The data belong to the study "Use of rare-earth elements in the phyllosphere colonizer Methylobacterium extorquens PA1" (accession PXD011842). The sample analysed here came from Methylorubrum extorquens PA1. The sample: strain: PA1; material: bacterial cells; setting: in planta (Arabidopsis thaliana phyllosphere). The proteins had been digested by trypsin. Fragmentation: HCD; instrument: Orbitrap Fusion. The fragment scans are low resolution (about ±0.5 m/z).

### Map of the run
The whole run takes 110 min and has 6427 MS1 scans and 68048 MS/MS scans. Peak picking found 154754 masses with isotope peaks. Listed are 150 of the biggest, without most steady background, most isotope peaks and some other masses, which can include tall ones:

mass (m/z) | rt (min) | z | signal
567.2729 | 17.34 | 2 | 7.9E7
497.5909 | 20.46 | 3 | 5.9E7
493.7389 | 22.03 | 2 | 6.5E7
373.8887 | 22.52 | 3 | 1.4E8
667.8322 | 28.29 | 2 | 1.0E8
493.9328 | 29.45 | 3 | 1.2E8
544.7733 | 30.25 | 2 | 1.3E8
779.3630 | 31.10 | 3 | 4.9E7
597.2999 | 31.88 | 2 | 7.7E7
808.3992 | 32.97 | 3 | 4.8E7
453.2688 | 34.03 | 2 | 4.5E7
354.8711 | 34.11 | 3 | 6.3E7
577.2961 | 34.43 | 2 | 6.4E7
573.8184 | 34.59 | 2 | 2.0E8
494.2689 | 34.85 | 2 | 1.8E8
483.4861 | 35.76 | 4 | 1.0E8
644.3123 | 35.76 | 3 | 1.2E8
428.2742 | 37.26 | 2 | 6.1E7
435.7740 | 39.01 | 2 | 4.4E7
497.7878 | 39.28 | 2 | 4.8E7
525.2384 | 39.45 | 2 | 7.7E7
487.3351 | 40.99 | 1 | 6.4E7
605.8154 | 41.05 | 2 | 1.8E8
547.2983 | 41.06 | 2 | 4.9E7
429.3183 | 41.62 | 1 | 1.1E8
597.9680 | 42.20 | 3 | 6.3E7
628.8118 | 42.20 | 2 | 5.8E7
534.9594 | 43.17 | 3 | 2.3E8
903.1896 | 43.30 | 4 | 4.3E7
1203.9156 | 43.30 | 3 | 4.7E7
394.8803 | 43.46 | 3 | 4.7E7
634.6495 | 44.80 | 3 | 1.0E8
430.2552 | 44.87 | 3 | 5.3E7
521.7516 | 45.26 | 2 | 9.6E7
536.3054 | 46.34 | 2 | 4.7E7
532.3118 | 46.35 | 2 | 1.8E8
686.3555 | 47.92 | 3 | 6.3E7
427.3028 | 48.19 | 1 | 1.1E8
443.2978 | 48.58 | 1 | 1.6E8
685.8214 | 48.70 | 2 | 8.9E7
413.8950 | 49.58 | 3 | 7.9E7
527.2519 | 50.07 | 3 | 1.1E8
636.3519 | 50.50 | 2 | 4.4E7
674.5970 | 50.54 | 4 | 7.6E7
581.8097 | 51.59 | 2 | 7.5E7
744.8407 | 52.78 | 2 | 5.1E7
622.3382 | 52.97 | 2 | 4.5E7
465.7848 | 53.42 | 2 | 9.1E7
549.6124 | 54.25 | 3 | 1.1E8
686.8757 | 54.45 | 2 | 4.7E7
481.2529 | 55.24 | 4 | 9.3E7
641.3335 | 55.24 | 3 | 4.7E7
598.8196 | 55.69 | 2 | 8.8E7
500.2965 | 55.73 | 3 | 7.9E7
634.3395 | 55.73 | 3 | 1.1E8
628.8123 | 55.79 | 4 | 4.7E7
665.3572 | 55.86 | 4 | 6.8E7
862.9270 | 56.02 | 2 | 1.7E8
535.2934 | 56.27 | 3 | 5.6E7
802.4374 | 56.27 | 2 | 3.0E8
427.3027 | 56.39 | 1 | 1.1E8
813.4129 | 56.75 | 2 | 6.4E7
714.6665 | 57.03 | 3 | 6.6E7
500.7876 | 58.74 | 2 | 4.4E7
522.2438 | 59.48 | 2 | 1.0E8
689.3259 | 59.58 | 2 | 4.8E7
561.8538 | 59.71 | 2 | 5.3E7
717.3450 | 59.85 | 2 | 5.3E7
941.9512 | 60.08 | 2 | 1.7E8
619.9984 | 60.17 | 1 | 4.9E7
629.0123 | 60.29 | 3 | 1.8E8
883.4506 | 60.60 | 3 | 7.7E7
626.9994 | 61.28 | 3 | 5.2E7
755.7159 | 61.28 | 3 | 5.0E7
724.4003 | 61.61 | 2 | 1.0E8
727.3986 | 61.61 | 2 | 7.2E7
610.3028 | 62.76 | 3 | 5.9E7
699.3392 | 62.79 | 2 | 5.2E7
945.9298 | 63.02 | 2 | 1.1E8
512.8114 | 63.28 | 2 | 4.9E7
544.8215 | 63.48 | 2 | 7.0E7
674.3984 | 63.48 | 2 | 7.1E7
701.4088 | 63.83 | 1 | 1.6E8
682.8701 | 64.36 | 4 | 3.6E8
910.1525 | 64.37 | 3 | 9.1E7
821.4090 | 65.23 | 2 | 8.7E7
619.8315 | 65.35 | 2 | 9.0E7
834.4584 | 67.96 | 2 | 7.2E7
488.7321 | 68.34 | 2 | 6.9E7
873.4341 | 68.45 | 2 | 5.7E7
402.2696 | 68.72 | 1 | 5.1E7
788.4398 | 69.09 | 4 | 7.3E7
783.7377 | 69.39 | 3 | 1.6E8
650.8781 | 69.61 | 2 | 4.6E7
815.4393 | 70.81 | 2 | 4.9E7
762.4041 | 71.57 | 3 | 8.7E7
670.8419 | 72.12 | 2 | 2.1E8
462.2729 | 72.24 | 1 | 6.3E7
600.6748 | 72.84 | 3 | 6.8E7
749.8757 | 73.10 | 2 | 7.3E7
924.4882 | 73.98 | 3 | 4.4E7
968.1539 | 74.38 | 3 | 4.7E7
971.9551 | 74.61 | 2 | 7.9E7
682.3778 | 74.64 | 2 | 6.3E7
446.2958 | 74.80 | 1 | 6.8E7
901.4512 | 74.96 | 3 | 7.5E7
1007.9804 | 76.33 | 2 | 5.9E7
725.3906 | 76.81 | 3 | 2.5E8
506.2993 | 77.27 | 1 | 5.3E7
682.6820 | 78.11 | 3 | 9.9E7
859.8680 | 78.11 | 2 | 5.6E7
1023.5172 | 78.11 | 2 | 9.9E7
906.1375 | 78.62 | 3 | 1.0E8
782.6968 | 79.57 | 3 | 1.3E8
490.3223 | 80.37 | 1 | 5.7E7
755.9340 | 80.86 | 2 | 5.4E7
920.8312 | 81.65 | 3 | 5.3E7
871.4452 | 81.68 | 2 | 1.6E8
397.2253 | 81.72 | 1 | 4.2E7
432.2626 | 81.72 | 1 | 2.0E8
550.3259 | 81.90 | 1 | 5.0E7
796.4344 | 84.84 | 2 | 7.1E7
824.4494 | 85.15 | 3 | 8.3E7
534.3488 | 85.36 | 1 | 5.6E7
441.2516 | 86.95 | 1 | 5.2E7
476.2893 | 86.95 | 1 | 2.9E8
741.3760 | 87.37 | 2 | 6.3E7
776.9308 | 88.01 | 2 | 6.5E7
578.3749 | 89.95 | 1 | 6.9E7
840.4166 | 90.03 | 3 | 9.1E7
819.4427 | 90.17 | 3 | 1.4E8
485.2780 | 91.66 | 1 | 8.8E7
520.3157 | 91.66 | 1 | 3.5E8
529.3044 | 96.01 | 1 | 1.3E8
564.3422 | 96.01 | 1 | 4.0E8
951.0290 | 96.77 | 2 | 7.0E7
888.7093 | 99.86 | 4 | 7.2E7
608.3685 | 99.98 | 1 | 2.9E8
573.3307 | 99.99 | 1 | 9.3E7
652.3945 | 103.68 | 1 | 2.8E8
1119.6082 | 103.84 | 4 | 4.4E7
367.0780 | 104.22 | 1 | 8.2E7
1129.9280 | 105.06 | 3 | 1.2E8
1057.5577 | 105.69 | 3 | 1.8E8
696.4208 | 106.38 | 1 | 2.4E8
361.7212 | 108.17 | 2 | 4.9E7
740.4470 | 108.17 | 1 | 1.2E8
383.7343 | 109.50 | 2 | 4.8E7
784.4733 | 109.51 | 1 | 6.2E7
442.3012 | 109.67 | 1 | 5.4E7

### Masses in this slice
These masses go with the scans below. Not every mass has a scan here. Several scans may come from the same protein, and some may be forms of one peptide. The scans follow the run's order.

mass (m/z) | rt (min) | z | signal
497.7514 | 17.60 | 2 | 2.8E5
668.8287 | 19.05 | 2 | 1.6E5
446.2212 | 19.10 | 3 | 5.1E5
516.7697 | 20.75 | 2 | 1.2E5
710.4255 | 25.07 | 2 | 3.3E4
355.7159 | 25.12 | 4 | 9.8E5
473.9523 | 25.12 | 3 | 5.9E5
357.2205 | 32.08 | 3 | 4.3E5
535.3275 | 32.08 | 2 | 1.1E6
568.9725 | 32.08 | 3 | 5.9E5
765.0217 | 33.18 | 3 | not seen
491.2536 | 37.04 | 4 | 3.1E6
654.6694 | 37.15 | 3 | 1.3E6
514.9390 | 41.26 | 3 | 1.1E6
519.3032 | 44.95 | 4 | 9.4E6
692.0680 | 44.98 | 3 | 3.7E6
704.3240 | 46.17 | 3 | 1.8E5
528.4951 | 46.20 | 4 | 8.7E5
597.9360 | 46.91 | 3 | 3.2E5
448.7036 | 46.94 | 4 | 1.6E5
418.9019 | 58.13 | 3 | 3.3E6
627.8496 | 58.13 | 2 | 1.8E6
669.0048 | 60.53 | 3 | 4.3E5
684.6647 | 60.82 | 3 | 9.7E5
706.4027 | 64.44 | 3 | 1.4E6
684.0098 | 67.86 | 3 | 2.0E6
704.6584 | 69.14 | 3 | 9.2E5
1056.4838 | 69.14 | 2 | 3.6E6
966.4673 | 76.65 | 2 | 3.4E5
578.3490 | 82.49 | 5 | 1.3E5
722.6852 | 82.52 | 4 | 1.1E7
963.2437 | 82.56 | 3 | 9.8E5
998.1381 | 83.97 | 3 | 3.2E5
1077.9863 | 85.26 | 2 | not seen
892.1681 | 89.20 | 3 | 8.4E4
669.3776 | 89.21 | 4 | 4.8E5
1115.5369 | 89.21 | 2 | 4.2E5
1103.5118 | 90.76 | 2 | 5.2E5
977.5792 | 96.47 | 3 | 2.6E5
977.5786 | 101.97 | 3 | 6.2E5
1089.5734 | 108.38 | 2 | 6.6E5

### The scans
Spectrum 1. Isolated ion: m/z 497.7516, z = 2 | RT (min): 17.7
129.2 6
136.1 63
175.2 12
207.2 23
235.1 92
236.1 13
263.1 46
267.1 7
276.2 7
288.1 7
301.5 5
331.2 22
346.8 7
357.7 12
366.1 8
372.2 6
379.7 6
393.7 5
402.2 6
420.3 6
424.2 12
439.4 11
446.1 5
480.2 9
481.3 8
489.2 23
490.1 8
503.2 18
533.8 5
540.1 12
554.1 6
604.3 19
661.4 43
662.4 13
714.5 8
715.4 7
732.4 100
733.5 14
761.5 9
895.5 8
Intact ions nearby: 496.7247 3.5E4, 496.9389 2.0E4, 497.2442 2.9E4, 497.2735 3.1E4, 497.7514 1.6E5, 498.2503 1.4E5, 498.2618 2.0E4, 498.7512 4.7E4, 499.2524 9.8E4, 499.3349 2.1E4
Possible identities:
1. VYAGTGDGVR | 99%
Protein: Gluconolactonase (Mchl_0623, B7KY47, Methylorubrum extorquens)
Explained peaks: 136.1: Y immonium; 175.2: y1+; 235.1: a2+; 263.1: b2+; 331.2: y3+; 357.7: y8-H2O++; 439.4: y9-H2O++; 446.1: y4+; 503.2: y5+; 604.3: y6+; 661.4: y7+; 662.4: y7+ M+1; 714.5: y8-H2O+; 732.4: y8+; 733.5: y8+ M+1; 895.5: y9+

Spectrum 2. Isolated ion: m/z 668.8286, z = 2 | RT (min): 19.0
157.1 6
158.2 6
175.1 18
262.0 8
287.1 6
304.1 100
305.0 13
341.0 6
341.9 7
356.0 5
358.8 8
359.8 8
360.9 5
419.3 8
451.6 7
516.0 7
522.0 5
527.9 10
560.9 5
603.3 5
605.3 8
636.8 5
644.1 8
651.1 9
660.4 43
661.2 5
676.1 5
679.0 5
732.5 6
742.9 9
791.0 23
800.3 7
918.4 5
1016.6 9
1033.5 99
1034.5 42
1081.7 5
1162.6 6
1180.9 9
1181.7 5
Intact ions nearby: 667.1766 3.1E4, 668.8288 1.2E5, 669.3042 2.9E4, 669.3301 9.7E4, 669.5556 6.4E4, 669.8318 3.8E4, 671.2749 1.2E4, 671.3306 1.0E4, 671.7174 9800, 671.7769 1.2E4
Possible identities:
1. RVIYAEGEDER | 99%
Protein: NAD-dependent malic enzyme (dme, A0A1S1P810, Methylorubrum extorquens)
Explained peaks: 157.1: y1-H2O+; 175.1: y1+; 287.1: y2-NH3+; 304.1: y2+; 419.3: y3+; 603.3: b5+; 605.3: y5+; 732.5: b6+; 918.4: b8+; 1016.6: b9-NH3+; 1033.5: b9+; 1034.5: b9+ M+1

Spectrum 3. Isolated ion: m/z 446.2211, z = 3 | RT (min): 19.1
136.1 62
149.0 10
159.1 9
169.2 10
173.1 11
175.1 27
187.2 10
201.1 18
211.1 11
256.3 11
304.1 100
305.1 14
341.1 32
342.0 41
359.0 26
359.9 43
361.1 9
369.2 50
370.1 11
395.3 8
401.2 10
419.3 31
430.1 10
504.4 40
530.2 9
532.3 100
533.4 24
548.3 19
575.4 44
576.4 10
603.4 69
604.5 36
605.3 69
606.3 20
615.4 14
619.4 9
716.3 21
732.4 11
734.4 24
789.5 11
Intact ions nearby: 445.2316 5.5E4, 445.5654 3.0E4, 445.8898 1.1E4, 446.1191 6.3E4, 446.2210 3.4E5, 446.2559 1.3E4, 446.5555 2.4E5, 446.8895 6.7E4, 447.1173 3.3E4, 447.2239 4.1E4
Same neutral mass as scan 2, in a different charge state and at about the same time. The peaks in common include that scan's b5+, b6+, y1+, y2+, y3+ and y5+.
Possible identities:
1. RVIYAEGEDER | 99%
Protein: NAD-dependent malic enzyme (dme, A0A1S1P810, Methylorubrum extorquens)
Explained peaks: 136.1: Y immonium; 175.1: y1+; 256.3: b2+; 304.1: y2+; 369.2: b3+; 370.1: b3+ M+1; 395.3: b7++; 401.2: y3-H2O+; 419.3: y3+; 532.3: b4+; 533.4: b4+ M+1; 548.3: y4+; 603.4: b5+; 604.5: b5+ M+1; 605.3: y5+; 606.3: y5+ M+1; 716.3: y6-H2O+; 732.4: b6+; 734.4: y6+; 789.5: b7+

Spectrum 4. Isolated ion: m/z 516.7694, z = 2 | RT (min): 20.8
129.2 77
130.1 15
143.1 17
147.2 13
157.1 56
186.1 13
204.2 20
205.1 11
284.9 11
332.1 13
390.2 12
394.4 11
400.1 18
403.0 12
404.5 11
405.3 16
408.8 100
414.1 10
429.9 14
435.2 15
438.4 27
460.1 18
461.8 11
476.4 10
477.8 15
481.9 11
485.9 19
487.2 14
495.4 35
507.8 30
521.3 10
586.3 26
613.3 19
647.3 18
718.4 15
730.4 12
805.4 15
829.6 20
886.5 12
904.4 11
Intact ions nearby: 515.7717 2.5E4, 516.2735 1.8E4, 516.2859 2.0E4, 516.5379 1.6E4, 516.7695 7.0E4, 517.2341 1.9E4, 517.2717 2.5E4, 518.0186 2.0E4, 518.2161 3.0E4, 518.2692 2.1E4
Possible identities:
1. TDLRDEVGK | 99%
Protein: Uncharacterized protein (BK022_24780, A0A1S1NZ44, Methylorubrum extorquens)
Explained peaks: 129.2: y1-H2O+; 147.2: y1+; 186.1: y2-H2O+; 204.2: y2+; 408.8: y7++; 507.8: precursor-H2O++; 730.4: b6+; 829.6: b7+; 886.5: b8+

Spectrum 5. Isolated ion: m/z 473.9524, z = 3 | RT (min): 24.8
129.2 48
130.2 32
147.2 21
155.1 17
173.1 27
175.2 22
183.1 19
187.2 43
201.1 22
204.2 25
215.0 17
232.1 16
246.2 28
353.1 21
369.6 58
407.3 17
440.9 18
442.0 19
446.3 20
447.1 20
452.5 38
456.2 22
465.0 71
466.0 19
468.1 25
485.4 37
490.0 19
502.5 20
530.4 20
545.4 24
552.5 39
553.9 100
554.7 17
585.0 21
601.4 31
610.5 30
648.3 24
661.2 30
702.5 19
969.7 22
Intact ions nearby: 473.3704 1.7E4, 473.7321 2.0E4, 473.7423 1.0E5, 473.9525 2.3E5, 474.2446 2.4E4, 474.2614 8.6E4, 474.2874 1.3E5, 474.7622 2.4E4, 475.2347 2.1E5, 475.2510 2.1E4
Possible identities:
1. VTIHSGRPGVVIGK | 99%
Protein: Small ribosomal subunit protein uS3 (rpsC, A0A1S1P4Z3, Methylorubrum extorquens)
Explained peaks: 129.2: y1-H2O+; 147.2: y1+; 173.1: a2+; 183.1: b2-H2O+; 187.2: y2-NH3+; 201.1: b2+; 204.2: y2+; 369.6: y11+++; 442.0: y9++; 468.1: precursor-H2O+++; 485.4: y10++; 552.5: b11++; 553.9: y11++; 610.5: y12++; 661.2: y13++; 969.7: y10+

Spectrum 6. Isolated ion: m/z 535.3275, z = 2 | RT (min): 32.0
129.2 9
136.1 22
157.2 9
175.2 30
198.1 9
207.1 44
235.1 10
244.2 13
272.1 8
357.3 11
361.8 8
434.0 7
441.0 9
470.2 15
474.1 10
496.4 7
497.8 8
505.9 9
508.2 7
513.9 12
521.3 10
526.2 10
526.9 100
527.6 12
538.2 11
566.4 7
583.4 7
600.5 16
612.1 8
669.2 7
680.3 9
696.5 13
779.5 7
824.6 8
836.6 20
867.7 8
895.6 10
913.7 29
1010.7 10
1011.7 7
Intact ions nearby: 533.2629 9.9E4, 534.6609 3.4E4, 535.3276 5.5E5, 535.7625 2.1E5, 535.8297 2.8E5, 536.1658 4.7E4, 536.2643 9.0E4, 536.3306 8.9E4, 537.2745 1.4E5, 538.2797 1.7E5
Possible identities:
1. RALELIQAR | 99%
Protein: NAD-dependent malic enzyme (dme, A0A1S1P810, Methylorubrum extorquens)
Explained peaks: 129.2: a1+; 157.2: y1-H2O+; 175.2: y1+; 244.2: y4++; 357.3: y3-NH3+; 566.4: b5-NH3+; 600.5: y5+; 696.5: b6+; 867.7: a8+; 895.6: b8+; 913.7: y8+

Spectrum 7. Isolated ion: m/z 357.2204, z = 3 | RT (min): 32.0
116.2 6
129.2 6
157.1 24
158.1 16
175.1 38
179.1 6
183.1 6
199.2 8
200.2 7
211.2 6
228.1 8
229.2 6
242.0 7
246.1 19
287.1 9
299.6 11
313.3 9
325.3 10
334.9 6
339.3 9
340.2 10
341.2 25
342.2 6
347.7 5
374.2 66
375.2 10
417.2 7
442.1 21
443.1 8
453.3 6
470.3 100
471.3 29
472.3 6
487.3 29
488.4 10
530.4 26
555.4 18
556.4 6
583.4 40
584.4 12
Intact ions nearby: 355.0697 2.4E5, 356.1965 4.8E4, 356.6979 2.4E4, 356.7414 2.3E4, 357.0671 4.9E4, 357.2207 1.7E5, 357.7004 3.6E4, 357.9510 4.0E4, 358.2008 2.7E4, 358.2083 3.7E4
Possible identities:
1. RALELIQAR | 99%
Protein: NAD-dependent malic enzyme (dme, A0A1S1P810, Methylorubrum extorquens)
Explained peaks: 129.2: a1+; 157.1: y1-H2O+; 175.1: y1+; 228.1: b2+; 246.1: y2+; 313.3: a3+; 341.2: b3+; 374.2: y3+; 375.2: y3+ M+1; 453.3: b4-NH3+; 470.3: b4+; 471.3: b4+ M+1; 487.3: y4+; 488.4: y4+ M+1; 583.4: b5+; 584.4: b5+ M+1

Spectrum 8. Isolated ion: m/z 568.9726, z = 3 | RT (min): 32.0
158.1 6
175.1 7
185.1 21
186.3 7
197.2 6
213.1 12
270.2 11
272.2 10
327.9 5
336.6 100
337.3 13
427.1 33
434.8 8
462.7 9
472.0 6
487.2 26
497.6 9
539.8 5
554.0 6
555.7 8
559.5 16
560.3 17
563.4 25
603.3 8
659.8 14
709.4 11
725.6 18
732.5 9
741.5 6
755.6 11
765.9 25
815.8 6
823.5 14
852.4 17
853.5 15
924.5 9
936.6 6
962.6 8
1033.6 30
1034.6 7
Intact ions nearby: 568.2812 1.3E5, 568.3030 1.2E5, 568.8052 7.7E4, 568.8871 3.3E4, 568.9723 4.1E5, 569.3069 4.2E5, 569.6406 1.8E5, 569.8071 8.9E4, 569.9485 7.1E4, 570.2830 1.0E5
Relative to scan 2, this peptide measures about 368.25 Da heavier. Recurring here: that scan's b5+, b6+, b9+ and y1+.
Possible identities:
1. RVIYAEGEDERVLR | 99%
Protein: NAD-dependent malic enzyme (dme, A0A1S1P810, Methylorubrum extorquens)
Explained peaks: 158.1: y1-NH3+; 175.1: y1+; 185.1: b3++; 270.2: y2-H2O+; 272.2: y4++; 336.6: y5++; 487.2: y8++; 603.3: b5+; 659.8: b11++ or y11-H2O++; 709.4: b12++; 725.6: y12++; 732.5: b6+; 765.9: b13++ or y13-H2O++; 1033.6: b9+; 1034.6: b9+ M+1

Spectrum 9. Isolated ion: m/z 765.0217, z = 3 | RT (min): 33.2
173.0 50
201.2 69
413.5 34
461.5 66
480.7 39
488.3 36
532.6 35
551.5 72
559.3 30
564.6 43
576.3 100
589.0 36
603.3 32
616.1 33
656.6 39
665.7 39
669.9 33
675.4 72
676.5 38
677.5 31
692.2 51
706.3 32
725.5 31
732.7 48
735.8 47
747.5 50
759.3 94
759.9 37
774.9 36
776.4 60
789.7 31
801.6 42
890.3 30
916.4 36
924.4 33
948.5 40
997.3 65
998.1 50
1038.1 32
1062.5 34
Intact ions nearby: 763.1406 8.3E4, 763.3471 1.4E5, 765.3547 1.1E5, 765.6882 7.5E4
Possible identities:
1. AEVFREPSNNSN[Deamidated]GNTVDTQGR | 60%
2. AEVFREPSNNSNGN[Deamidated]TVDTQGR | 30%
These differ only in where the modification sits.
Protein: Gluconolactonase (Mchl_0623, B7KY47, Methylorubrum extorquens)
Explained peaks, taking the likeliest candidate: 173.0: a2+; 201.2: b2+; 461.5: y4+; 559.3: y5-NH3+; 576.3: y5+; 603.3: b5+; 665.7: y18+++; 675.4: y6+; 676.5: y6+ M+1; 776.4: y7+; 890.3: y8+; 916.4: b8+; 924.4: y17++; 997.3: y18++; 1062.5: y10+

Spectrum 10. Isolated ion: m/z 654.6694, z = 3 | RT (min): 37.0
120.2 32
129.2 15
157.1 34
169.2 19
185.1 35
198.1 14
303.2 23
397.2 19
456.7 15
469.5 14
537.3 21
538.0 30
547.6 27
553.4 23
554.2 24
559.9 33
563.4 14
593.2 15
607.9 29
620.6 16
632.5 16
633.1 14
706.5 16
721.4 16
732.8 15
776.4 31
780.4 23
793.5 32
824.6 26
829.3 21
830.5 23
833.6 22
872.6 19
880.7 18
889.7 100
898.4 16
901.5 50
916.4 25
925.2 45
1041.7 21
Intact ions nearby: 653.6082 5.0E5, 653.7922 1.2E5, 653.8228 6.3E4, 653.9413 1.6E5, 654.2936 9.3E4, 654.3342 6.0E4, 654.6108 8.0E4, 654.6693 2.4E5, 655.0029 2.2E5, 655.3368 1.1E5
Possible identities:
1. IALLSHSDFGQSDSASAKK | 99%
Protein: NAD-dependent malic enzyme (dme, A0A1S1P810, Methylorubrum extorquens)
Explained peaks: 120.2: F immonium; 157.1: a2+; 185.1: b2+; 397.2: y8++; 563.4: y11++; 706.5: y7+; 732.8: y14++; 776.4: y15++; 793.5: y8+; 880.7: y17-H2O++; 889.7: y17++; 925.2: y18++; 1041.7: b10+

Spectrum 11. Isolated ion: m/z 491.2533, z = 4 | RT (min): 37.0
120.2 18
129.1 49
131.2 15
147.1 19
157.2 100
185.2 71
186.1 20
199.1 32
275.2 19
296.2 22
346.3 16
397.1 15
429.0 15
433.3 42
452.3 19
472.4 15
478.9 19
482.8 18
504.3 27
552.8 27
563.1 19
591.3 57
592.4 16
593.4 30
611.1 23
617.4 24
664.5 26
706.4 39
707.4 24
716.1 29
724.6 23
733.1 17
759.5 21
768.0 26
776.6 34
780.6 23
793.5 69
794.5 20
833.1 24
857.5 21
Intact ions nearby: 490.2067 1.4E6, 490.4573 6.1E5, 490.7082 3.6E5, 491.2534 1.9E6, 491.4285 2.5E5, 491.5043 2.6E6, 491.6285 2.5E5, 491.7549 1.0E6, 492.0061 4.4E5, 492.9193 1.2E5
The same neutral mass as scan 10, in a different charge state and at about the same time. Shared peaks include scan 10's b2+, y7+, y8+, y14++ and y15++.
Possible identities:
1. IALLSHSDFGQSDSASAKK | 99%
Protein: NAD-dependent malic enzyme (dme, A0A1S1P810, Methylorubrum extorquens)
Explained peaks: 120.2: F immonium; 129.1: y1-H2O+; 147.1: y1+; 157.2: a2+; 185.2: b2+; 275.2: y2+; 296.2: y6++; 346.3: y3+; 433.3: y4+; 452.3: y9-H2O++; 504.3: y5+; 591.3: y6+; 592.4: y6+ M+1; 593.4: y17+++; 617.4: b6-H2O+ or y18+++; 664.5: y13++; 706.4: y7+; 733.1: y14++; 776.6: y15++; 793.5: y8+; 794.5: y8+ M+1; 833.1: y16++

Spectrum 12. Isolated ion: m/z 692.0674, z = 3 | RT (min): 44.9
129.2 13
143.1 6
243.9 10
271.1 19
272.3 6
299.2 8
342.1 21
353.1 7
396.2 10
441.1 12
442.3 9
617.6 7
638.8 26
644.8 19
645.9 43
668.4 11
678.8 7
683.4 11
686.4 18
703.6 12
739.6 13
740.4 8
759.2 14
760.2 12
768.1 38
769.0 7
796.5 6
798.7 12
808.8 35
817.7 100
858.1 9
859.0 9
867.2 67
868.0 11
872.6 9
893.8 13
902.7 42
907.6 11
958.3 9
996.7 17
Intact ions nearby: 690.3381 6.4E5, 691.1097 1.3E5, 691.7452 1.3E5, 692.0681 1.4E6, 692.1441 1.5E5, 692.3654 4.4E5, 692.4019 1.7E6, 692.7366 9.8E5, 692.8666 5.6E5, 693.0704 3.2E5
Possible identities:
1. AAQAVVEDGVARPILVGRPR | 99%
Protein: NAD-dependent malic enzyme (dme, A0A1S1P810, Methylorubrum extorquens)
Explained peaks: 143.1: b2+; 271.1: b3+; 342.1: b4+; 441.1: b5+; 617.6: y11++; 644.8: y18+++; 645.9: y12++; 668.4: y19+++; 686.4: precursor-H2O+++; 703.6: y13++; 768.1: y14++; 817.7: y15++; 858.1: y16-H2O++; 867.2: y16++; 902.7: y17++; 907.6: y8+

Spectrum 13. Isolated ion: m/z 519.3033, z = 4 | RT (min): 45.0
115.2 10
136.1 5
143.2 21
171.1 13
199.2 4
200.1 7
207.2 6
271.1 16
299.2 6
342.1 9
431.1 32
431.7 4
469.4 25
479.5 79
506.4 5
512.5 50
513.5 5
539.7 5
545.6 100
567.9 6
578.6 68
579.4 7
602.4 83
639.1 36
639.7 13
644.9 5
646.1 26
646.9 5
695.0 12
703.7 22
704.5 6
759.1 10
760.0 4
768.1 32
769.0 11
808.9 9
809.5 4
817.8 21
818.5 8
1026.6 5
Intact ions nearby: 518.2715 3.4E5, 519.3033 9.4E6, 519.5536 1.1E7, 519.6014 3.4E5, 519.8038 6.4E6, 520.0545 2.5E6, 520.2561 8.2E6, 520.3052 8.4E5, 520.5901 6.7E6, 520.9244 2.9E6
The same neutral mass as scan 12, in a different charge state and at about the same time. Shared peaks include that scan's b2+, b3+, b4+, y12++, y13++, y14++, y15++ and y18+++.
Possible identities:
1. AAQAVVEDGVARPILVGRPR | 90%
Protein: NAD-dependent malic enzyme (dme, A0A1S1P810, Methylorubrum extorquens)
Explained peaks: 115.2: a2+; 143.2: b2+; 271.1: b3+; 342.1: b4+; 431.1: y12+++; 469.4: y13+++; 512.5: y14+++; 545.6: y15+++; 567.9: y10++; 578.6: y16+++; 602.4: y17+++; 644.9: y18+++; 646.1: y12++; 703.7: y13++; 759.1: y14-H2O++; 768.1: y14++; 808.9: y15-H2O++ or y15-NH3++; 817.8: y15++

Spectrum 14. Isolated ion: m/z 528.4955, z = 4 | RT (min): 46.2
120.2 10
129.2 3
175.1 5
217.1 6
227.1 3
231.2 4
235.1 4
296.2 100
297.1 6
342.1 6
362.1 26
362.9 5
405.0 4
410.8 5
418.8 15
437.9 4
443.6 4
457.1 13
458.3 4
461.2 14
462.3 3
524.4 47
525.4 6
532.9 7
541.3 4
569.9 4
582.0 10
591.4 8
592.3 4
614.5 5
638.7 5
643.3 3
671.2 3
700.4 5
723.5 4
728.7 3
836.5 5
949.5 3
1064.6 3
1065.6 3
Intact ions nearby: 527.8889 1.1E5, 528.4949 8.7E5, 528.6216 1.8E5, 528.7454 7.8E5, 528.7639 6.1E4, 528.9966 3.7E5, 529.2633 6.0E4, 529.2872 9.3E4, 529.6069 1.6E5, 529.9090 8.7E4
Possible identities:
1. HGEHFDLIDPEDDPRYR | 99%
Protein: NAD-dependent malic enzyme (dme, A0A1S1P810, Methylorubrum extorquens)
Explained peaks: 120.2: F immonium; 175.1: y1+; 231.2: b4++; 296.2: a3+; 362.1: b6++; 418.8: b7++; 461.2: b4+; 462.3: b4+ M+1; 532.9: b9++; 582.0: y9++; 591.4: y4+; 592.3: y4+ M+1; 723.5: b6+; 836.5: b7+; 949.5: b8+; 1064.6: b9+

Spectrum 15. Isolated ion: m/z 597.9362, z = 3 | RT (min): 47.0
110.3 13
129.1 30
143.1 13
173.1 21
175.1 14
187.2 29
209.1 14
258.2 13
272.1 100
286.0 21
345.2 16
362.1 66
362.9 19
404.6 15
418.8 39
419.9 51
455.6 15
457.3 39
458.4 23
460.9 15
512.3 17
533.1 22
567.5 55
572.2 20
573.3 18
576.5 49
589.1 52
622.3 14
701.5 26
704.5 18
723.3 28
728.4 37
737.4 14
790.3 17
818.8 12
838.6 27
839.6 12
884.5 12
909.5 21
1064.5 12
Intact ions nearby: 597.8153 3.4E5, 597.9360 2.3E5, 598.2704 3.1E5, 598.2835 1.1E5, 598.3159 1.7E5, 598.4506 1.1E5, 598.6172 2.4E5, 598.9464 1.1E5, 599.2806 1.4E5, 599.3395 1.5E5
Compared with scan 14, this peptide measures about 319.17 Da lighter. Recurring here: that scan's b6+, b6++, b7++, b9+, b9++ and y1+. Shifted by that mass: that scan's y4+ to 272.1 (y2+ here).
Possible identities:
1. HGEHFDLIDPEDDPR | 90%
Protein: NAD-dependent malic enzyme (dme, A0A1S1P810, Methylorubrum extorquens)
Explained peaks: 175.1: y1+; 272.1: y2+; 362.1: b6++; 418.8: b7++; 533.1: b9++; 572.2: b10-H2O++; 723.3: b6+; 728.4: y6+; 790.3: y13-H2O++; 1064.5: b9+

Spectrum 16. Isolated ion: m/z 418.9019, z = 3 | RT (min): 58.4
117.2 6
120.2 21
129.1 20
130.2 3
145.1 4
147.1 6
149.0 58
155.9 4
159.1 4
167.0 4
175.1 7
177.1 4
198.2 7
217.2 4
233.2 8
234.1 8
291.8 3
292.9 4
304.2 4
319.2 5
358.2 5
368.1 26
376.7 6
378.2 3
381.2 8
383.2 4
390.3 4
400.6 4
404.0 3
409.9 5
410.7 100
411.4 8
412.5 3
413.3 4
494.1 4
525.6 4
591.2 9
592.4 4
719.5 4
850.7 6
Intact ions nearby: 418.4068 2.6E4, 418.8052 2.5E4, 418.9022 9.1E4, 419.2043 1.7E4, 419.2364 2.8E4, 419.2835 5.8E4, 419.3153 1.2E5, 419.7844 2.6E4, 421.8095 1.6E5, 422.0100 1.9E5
Possible identities:
1. SGFIMKPLFSK | 99%
Protein: NAD-dependent malic enzyme (dme, A0A1S1P810, Methylorubrum extorquens)
Explained peaks: 120.2: F immonium; 129.1: y1-H2O+; 145.1: b2+; 147.1: y1+; 217.2: y2-NH3+; 234.1: y2+; 591.2: y5+; 719.5: y6+

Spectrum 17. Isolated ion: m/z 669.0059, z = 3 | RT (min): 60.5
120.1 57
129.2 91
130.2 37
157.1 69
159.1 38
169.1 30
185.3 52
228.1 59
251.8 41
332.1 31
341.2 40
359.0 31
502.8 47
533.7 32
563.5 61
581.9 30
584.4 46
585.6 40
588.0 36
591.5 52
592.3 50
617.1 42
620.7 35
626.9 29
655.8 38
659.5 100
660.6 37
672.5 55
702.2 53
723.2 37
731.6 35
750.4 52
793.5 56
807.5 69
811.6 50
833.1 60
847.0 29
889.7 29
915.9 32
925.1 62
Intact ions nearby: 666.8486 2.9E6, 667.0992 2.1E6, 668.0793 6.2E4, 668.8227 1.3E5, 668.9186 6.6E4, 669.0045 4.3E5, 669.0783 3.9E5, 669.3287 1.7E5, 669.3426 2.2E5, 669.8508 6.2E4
Possible identities:
1. [Carbamyl]-IALLSHSDFGQSDSASAKK | 40%
Protein: NAD-dependent malic enzyme (dme, A0A1S1P810, Methylorubrum extorquens), if the peptide is right
Explained peaks: 120.1: F immonium; 129.2: a1+ or y1-H2O+; 157.1: b1+; 228.1: b2+; 341.2: b3+; 563.5: y11++; 591.5: y6+; 620.7: y12++ or b18+++; 793.5: y8+; 833.1: y16++; 889.7: y17++; 925.1: y18++

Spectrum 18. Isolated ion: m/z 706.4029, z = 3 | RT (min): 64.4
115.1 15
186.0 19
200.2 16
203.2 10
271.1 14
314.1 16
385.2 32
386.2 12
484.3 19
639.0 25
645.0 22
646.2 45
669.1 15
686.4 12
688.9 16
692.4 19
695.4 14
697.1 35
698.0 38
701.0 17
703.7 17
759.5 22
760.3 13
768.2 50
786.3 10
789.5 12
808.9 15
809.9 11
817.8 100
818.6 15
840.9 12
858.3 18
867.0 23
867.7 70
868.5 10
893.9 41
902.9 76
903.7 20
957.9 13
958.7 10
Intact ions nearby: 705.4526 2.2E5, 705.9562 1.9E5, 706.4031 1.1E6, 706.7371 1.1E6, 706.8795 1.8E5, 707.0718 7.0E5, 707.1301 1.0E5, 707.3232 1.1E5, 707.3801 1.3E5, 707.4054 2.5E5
Possible identities:
1. [Carbamyl]-AAQAVVEDGVARPILVGRPR | 35%
Protein: NAD-dependent malic enzyme (dme, A0A1S1P810, Methylorubrum extorquens), if the peptide is right
Explained peaks: 115.1: b1+; 186.0: b2+; 314.1: b3+; 385.2: b4+; 484.3: b5+; 646.2: y12++; 697.1: y6+; 703.7: y13++; 768.2: y14++; 817.8: y15++; 867.0: y16++; 902.9: y17++

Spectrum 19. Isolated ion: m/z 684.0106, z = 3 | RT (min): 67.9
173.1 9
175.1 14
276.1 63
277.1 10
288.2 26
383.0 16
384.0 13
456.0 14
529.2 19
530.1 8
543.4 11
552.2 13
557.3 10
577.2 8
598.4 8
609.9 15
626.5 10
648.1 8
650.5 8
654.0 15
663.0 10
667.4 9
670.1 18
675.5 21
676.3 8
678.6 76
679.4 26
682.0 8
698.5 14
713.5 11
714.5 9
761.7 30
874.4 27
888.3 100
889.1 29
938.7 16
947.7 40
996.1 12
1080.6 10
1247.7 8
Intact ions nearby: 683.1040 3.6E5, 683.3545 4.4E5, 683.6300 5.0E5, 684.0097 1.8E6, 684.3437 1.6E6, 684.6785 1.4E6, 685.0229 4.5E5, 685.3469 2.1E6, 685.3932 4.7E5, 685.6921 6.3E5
Possible identities:
1. RGEADALIC[Carbamidomethyl]GLEGRFETR | 90%
Protein: NAD-dependent malic enzyme (dme, A0A1S1P810, Methylorubrum extorquens)
Explained peaks: 175.1: y1+; 276.1: y2+; 529.2: b5+; 530.1: b5+ M+1; 552.2: y4+; 663.0: b13-H2O++; 713.5: b7+; 761.7: y13++; 888.3: b16++; 938.7: b17++ or y17-H2O++; 947.7: y17++

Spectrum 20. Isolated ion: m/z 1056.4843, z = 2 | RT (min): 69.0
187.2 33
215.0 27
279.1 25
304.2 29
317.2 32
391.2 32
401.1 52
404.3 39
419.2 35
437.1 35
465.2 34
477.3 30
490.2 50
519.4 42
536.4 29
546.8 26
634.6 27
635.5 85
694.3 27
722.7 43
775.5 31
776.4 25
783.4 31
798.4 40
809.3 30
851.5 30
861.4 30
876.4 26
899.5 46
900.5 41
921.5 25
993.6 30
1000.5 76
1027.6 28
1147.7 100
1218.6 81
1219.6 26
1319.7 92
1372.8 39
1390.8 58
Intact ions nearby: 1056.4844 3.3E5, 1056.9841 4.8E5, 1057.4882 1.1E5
Possible identities:
1. ADVDYGTATAFTTYGTC[Carbamidomethyl]GIK | 99%
Protein: Small ribosomal subunit protein uS3 (rpsC, A0A1S1P4Z3, Methylorubrum extorquens)
Explained peaks: 187.2: b2+; 317.2: y3+; 401.1: b4+; 477.3: y4+; 536.4: a5+; 635.5: y6+; 694.3: a7+; 798.4: y7+; 876.4: b9-H2O+; 899.5: y8+; 1000.5: y9+; 1147.7: y10+; 1218.6: y11+; 1219.6: y11+ M+1; 1319.7: y12+; 1390.8: y13+

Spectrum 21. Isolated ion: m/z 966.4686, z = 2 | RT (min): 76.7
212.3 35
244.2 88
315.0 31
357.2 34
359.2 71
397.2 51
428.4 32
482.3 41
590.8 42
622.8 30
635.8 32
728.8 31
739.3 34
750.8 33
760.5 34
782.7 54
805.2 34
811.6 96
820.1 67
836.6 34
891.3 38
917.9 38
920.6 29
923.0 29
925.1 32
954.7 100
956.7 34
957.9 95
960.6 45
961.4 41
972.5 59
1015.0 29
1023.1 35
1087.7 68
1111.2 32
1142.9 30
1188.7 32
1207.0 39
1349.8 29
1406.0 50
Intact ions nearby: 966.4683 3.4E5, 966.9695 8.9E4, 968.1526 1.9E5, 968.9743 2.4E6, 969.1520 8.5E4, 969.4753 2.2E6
Possible identities:
1. VANELGC[Carbamidomethyl]TN[Deamidated]GWQEIIAR | 75%
Protein: Uncharacterized protein (BK022_24780, A0A1S1NZ44, Methylorubrum extorquens), if the peptide is right
Explained peaks: 359.2: y3+; 957.9: precursor-H2O++; 960.6: b9+; 972.5: y8+; 1087.7: y9+; 1188.7: y10+; 1406.0: y12+

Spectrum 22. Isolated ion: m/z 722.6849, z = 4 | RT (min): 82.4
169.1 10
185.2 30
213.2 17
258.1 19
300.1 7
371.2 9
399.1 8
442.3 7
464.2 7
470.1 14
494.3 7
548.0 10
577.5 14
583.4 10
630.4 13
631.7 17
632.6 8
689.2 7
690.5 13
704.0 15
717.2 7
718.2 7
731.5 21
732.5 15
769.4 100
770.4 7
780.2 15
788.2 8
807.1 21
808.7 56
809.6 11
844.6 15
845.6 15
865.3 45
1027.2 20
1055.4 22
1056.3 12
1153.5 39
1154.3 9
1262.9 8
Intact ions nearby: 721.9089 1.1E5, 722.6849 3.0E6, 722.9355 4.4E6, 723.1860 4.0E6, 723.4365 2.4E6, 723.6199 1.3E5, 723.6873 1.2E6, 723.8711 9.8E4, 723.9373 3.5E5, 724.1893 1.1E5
Possible identities:
1. VLADALPVGPLLIGPAKPAHILTPSVTAR | 99%
Protein: NAD-dependent malic enzyme (dme, A0A1S1P810, Methylorubrum extorquens)
Explained peaks: 185.2: a2+; 213.2: b2+; 399.1: b4+; 442.3: a5+; 548.0: y10++; 583.4: b6+; 630.4: y6+; 704.0: y21+++; 731.5: y7+ or y14++; 769.4: y23+++; 780.2: y15++; 807.1: y24+++; 808.7: y16++; 844.6: y8+; 865.3: y17++; 1055.4: y21++; 1153.5: y23++

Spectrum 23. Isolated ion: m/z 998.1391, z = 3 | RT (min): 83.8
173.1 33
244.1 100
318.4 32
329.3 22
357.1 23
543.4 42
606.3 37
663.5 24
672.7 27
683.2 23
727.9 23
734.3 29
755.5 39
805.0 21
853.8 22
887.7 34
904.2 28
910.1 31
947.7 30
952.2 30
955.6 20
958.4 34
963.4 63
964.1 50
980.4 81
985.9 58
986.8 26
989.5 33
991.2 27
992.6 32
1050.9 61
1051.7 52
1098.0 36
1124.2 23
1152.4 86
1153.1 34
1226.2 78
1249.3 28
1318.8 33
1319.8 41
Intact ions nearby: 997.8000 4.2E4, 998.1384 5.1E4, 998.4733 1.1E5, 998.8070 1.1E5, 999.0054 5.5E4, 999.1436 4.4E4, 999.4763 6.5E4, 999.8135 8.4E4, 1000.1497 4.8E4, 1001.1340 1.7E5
Possible identities:
1. DGAIWFSDPTYGIDQAEEGVPRPSEQK | 90%
Protein: Gluconolactonase (Mchl_0623, B7KY47, Methylorubrum extorquens)
Explained peaks: 173.1: b2+; 244.1: b3+; 329.3: a4+; 357.1: b4+; 543.4: b5+; 727.9: y13++; 952.2: y17++; 989.5: b9+; 1050.9: y19++; 1152.4: y21++; 1318.8: y23++

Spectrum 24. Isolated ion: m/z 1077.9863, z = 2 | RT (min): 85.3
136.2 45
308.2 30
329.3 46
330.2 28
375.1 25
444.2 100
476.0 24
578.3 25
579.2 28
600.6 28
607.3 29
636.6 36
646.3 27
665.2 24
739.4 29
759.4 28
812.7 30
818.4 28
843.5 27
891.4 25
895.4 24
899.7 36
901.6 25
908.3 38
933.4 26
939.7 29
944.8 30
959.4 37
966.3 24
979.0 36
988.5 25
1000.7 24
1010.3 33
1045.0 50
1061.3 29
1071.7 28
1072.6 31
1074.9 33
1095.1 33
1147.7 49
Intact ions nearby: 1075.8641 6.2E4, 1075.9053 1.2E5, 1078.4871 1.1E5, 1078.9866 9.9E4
Possible identities:
1. [Carbamyl]-ADVDYGTATAFTTYGTC[Carbamidomethyl]GIK | 40%
Protein: Small ribosomal subunit protein uS3 (rpsC, A0A1S1P4Z3, Methylorubrum extorquens), if the peptide is right
Explained peaks: 136.2: Y immonium; 329.3: b3+; 444.2: b4+; 578.3: y5+; 607.3: b5+; 646.3: b6-H2O+; 818.4: b8-H2O+; 899.7: y8+; 1000.7: y9+; 1147.7: y10+

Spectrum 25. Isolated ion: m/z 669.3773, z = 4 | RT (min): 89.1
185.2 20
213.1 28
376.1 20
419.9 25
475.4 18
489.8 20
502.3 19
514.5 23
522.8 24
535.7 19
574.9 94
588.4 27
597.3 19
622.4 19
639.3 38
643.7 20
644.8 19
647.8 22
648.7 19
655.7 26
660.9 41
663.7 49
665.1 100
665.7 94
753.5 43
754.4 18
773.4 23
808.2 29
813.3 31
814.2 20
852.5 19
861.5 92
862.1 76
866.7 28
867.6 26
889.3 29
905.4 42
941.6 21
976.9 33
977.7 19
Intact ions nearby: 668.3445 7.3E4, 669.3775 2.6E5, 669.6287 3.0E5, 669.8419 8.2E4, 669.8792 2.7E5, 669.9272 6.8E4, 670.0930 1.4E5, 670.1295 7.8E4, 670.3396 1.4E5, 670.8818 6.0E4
Possible identities:
1. VIRDVIGLSPDSIDFAGMSLIVTKK | 99%
Protein: NAD-dependent malic enzyme (dme, A0A1S1P810, Methylorubrum extorquens)
Explained peaks: 185.2: a2+ or b3++; 213.1: b2+; 376.1: y3+; 475.4: y4+; 574.9: y16+++; 588.4: y5+; 655.7: y12++; 665.1: precursor-H2O++++; 753.5: b7+; 754.4: b7+ M+1; 813.3: y15++; 852.5: y16-H2O++; 861.5: y16++; 866.7: b8+; 905.4: y17++; 976.9: y9+; 977.7: y9+ M+1

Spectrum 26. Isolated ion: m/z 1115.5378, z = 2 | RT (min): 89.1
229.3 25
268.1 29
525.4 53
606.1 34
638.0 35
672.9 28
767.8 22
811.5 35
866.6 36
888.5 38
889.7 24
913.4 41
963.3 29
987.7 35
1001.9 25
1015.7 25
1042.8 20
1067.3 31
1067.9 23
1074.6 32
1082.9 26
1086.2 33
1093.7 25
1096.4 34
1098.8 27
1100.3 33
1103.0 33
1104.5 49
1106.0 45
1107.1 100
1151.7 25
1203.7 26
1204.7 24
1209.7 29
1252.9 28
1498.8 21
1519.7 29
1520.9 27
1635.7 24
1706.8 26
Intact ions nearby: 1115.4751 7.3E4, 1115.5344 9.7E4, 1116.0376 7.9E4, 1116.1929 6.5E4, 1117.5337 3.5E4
Possible identities:
1. APDLQADGEMQADSALSELIR | 60%
Protein: NAD-dependent malic enzyme (dme, A0A1S1P810, Methylorubrum extorquens), if the peptide is right
Explained peaks: 525.4: b5+; 888.5: y8+; 889.7: y8+ M+1; 1074.6: y10+; 1209.7: b12-H2O+; 1519.7: y14+

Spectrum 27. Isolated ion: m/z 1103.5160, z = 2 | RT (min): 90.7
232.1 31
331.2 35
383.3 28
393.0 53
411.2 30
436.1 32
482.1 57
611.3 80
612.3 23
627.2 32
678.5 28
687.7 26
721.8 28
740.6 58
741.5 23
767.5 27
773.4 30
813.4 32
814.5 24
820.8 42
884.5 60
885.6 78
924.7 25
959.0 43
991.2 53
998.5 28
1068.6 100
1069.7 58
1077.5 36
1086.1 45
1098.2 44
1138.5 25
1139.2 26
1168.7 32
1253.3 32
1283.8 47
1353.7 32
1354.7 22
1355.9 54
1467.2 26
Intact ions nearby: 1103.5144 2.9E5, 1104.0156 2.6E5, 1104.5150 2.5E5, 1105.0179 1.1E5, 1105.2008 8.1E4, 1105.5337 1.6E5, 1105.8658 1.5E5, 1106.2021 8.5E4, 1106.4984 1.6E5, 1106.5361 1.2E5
Possible identities:
1. [Gln->pyro-Glu]-QDPSAEEIADVAIAC[Carbamidomethyl]ANHVGR | 99%
Protein: NAD-dependent malic enzyme (dme, A0A1S1P810, Methylorubrum extorquens)
Explained peaks: 232.1: y2+; 331.2: y3+; 383.3: a4+; 411.2: b4+; 482.1: b5+; 611.3: b6+; 612.3: b6+ M+1; 813.4: y7+; 884.5: y8+; 924.7: b9+; 1068.6: y10+; 1069.7: y10+ M+1; 1138.5: b11+; 1353.7: y13+; 1354.7: y13+ M+1

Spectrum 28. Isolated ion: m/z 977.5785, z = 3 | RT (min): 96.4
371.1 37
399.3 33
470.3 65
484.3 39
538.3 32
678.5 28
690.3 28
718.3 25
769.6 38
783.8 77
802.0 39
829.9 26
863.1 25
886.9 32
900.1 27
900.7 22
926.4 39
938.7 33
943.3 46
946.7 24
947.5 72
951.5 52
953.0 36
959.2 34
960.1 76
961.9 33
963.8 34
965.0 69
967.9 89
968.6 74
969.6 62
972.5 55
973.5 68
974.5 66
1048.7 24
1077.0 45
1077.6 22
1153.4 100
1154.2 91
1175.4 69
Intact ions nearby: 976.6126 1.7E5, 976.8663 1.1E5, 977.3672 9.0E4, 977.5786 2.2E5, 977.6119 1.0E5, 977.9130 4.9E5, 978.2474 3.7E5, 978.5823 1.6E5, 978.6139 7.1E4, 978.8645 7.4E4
Possible identities:
1. VLADALPVGPLLIGPAK[Carbamyl]PAHILTPSVTAR | 35%
Protein: NAD-dependent malic enzyme (dme, A0A1S1P810, Methylorubrum extorquens), if the peptide is right
Explained peaks: 399.3: b4+; 470.3: b5+; 718.3: y21+++; 783.8: y23+++; 802.0: y15++; 829.9: y16++; 886.9: y17++; 943.3: y18++; 1077.0: y21++; 1077.6: y10-NH3+

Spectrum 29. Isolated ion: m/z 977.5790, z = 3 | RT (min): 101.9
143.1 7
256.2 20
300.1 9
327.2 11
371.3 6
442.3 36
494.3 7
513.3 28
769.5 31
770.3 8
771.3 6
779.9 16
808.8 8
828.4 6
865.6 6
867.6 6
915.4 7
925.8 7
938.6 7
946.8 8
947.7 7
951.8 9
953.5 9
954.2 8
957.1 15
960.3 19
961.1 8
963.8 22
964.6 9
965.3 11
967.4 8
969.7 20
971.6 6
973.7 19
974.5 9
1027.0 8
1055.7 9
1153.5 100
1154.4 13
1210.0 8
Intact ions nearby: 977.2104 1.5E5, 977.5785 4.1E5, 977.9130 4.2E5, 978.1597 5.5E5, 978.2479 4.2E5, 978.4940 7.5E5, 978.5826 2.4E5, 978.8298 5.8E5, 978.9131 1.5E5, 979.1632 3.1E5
Possible identities:
1. [Carbamyl]-VLADALPVGPLLIGPAKPAHILTPSVTAR | 40%
Protein: NAD-dependent malic enzyme (dme, A0A1S1P810, Methylorubrum extorquens), if the peptide is right
Explained peaks: 143.1: b1+; 256.2: b2+; 327.2: b3+; 442.3: b4+; 513.3: b5+; 769.5: y23+++; 779.9: y15++; 808.8: y16++; 971.6: precursor-H2O+++; 1027.0: y20++; 1153.5: y23++; 1210.0: y24++

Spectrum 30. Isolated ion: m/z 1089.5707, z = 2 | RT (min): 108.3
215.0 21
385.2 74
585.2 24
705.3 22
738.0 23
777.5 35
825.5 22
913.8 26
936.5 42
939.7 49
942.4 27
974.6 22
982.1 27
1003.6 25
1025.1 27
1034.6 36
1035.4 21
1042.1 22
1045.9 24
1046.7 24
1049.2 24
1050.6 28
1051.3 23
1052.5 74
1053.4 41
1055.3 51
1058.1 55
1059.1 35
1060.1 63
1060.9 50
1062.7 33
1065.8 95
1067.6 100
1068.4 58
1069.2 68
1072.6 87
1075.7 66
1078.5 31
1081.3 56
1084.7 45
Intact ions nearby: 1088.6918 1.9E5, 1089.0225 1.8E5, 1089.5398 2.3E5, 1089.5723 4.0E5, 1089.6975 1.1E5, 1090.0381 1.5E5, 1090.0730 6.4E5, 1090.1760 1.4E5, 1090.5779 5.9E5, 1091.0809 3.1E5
Possible identities:
1. DVIGLSPDSIDFAGMSLIVTK | 60%
Protein: NAD-dependent malic enzyme (dme, A0A1S1P810, Methylorubrum extorquens), if the peptide is right
Explained peaks: 215.0: b2+; 385.2: b4+; 585.2: b6+

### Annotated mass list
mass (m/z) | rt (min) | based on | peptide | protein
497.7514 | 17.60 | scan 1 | VYAGTGDGVR | Gluconolactonase (B7KY47)
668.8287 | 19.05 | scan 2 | RVIYAEGEDER | dme
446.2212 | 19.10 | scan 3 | RVIYAEGEDER | dme
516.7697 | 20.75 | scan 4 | TDLRDEVGK | Uncharacterized protein (A0A1S1NZ44)
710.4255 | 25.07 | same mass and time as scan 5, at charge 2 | VTIHSGRPGVVIGK | rpsC
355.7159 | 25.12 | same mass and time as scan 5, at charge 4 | VTIHSGRPGVVIGK | rpsC
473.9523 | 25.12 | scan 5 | VTIHSGRPGVVIGK | rpsC
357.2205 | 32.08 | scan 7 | RALELIQAR | dme
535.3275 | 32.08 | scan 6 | RALELIQAR | dme
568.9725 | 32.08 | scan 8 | RVIYAEGEDERVLR | dme
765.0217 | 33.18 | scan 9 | AEVFREPSNNSN[Deamidated]GNTVDTQGR (site uncertain) | Gluconolactonase (B7KY47)
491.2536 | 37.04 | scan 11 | IALLSHSDFGQSDSASAKK | dme
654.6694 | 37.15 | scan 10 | IALLSHSDFGQSDSASAKK | dme
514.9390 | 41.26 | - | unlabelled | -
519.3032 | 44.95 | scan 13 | AAQAVVEDGVARPILVGRPR | dme
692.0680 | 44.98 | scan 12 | AAQAVVEDGVARPILVGRPR | dme
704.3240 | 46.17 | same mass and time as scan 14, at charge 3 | HGEHFDLIDPEDDPRYR | dme
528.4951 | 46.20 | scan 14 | HGEHFDLIDPEDDPRYR | dme
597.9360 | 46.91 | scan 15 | HGEHFDLIDPEDDPR | dme
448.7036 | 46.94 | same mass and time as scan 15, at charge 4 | HGEHFDLIDPEDDPR | dme
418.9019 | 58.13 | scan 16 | SGFIMKPLFSK | dme
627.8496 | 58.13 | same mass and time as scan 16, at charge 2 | SGFIMKPLFSK | dme
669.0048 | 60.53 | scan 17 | [Carbamyl]-IALLSHSDFGQSDSASAKK (only a guess) | dme, if the peptide is right
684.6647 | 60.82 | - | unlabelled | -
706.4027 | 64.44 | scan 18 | [Carbamyl]-AAQAVVEDGVARPILVGRPR (only a guess) | dme, if the peptide is right
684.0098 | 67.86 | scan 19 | RGEADALIC[Carbamidomethyl]GLEGRFETR | dme
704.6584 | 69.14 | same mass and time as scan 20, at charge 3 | ADVDYGTATAFTTYGTC[Carbamidomethyl]GIK | rpsC
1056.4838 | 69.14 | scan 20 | ADVDYGTATAFTTYGTC[Carbamidomethyl]GIK | rpsC
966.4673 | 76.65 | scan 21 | VANELGC[Carbamidomethyl]TN[Deamidated]GWQEIIAR (uncertain) | Uncharacterized protein (A0A1S1NZ44), if the peptide is right
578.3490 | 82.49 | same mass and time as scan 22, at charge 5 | VLADALPVGPLLIGPAKPAHILTPSVTAR | dme
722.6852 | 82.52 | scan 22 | VLADALPVGPLLIGPAKPAHILTPSVTAR | dme
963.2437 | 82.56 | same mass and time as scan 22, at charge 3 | VLADALPVGPLLIGPAKPAHILTPSVTAR | dme
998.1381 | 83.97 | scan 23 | DGAIWFSDPTYGIDQAEEGVPRPSEQK | Gluconolactonase (B7KY47)
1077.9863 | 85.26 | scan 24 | [Carbamyl]-ADVDYGTATAFTTYGTC[Carbamidomethyl]GIK (only a guess) | rpsC, if the peptide is right
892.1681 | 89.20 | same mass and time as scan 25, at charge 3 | VIRDVIGLSPDSIDFAGMSLIVTKK | dme
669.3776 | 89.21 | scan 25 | VIRDVIGLSPDSIDFAGMSLIVTKK | dme
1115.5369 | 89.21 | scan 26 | APDLQADGEMQADSALSELIR (uncertain) | dme, if the peptide is right
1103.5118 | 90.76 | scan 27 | [Gln->pyro-Glu]-QDPSAEEIADVAIAC[Carbamidomethyl]ANHVGR | dme
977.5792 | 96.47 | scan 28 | VLADALPVGPLLIGPAK[Carbamyl]PAHILTPSVTAR (only a guess) | dme, if the peptide is right
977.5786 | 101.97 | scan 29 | [Carbamyl]-VLADALPVGPLLIGPAKPAHILTPSVTAR (only a guess) | dme, if the peptide is right
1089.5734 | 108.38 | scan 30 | DVIGLSPDSIDFAGMSLIVTK (uncertain) | dme, if the peptide is right

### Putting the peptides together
- Scans 1, 9 and 23: 3 peptides of Gluconolactonase (Mchl_0623, B7KY47, Methylorubrum extorquens). These scans cover residues 87-107, 150-176 and 261-270 of its 328 residues.
- Scans 2, 3, 6, 7, 8, 10, 11, 12, 13, 14, 15, 16, 19, 22, 25 and 27: 12 peptides of NAD-dependent malic enzyme (dme, A0A1S1P810, Methylorubrum extorquens). These scans cover residues 430-440, 447-480, 495-511, 549-566, 569-593, 605-625, 632-650, 653-661 and 715-743 of its 777 residues. Scans 17, 18, 26, 28, 29 and 30 may belong here too.
- Scans 5 and 20: 2 peptides of Small ribosomal subunit protein uS3 (rpsC, A0A1S1P4Z3, Methylorubrum extorquens). These scans cover residues 66-79 and 180-199 of its 248 residues. Scan 24 may belong here too.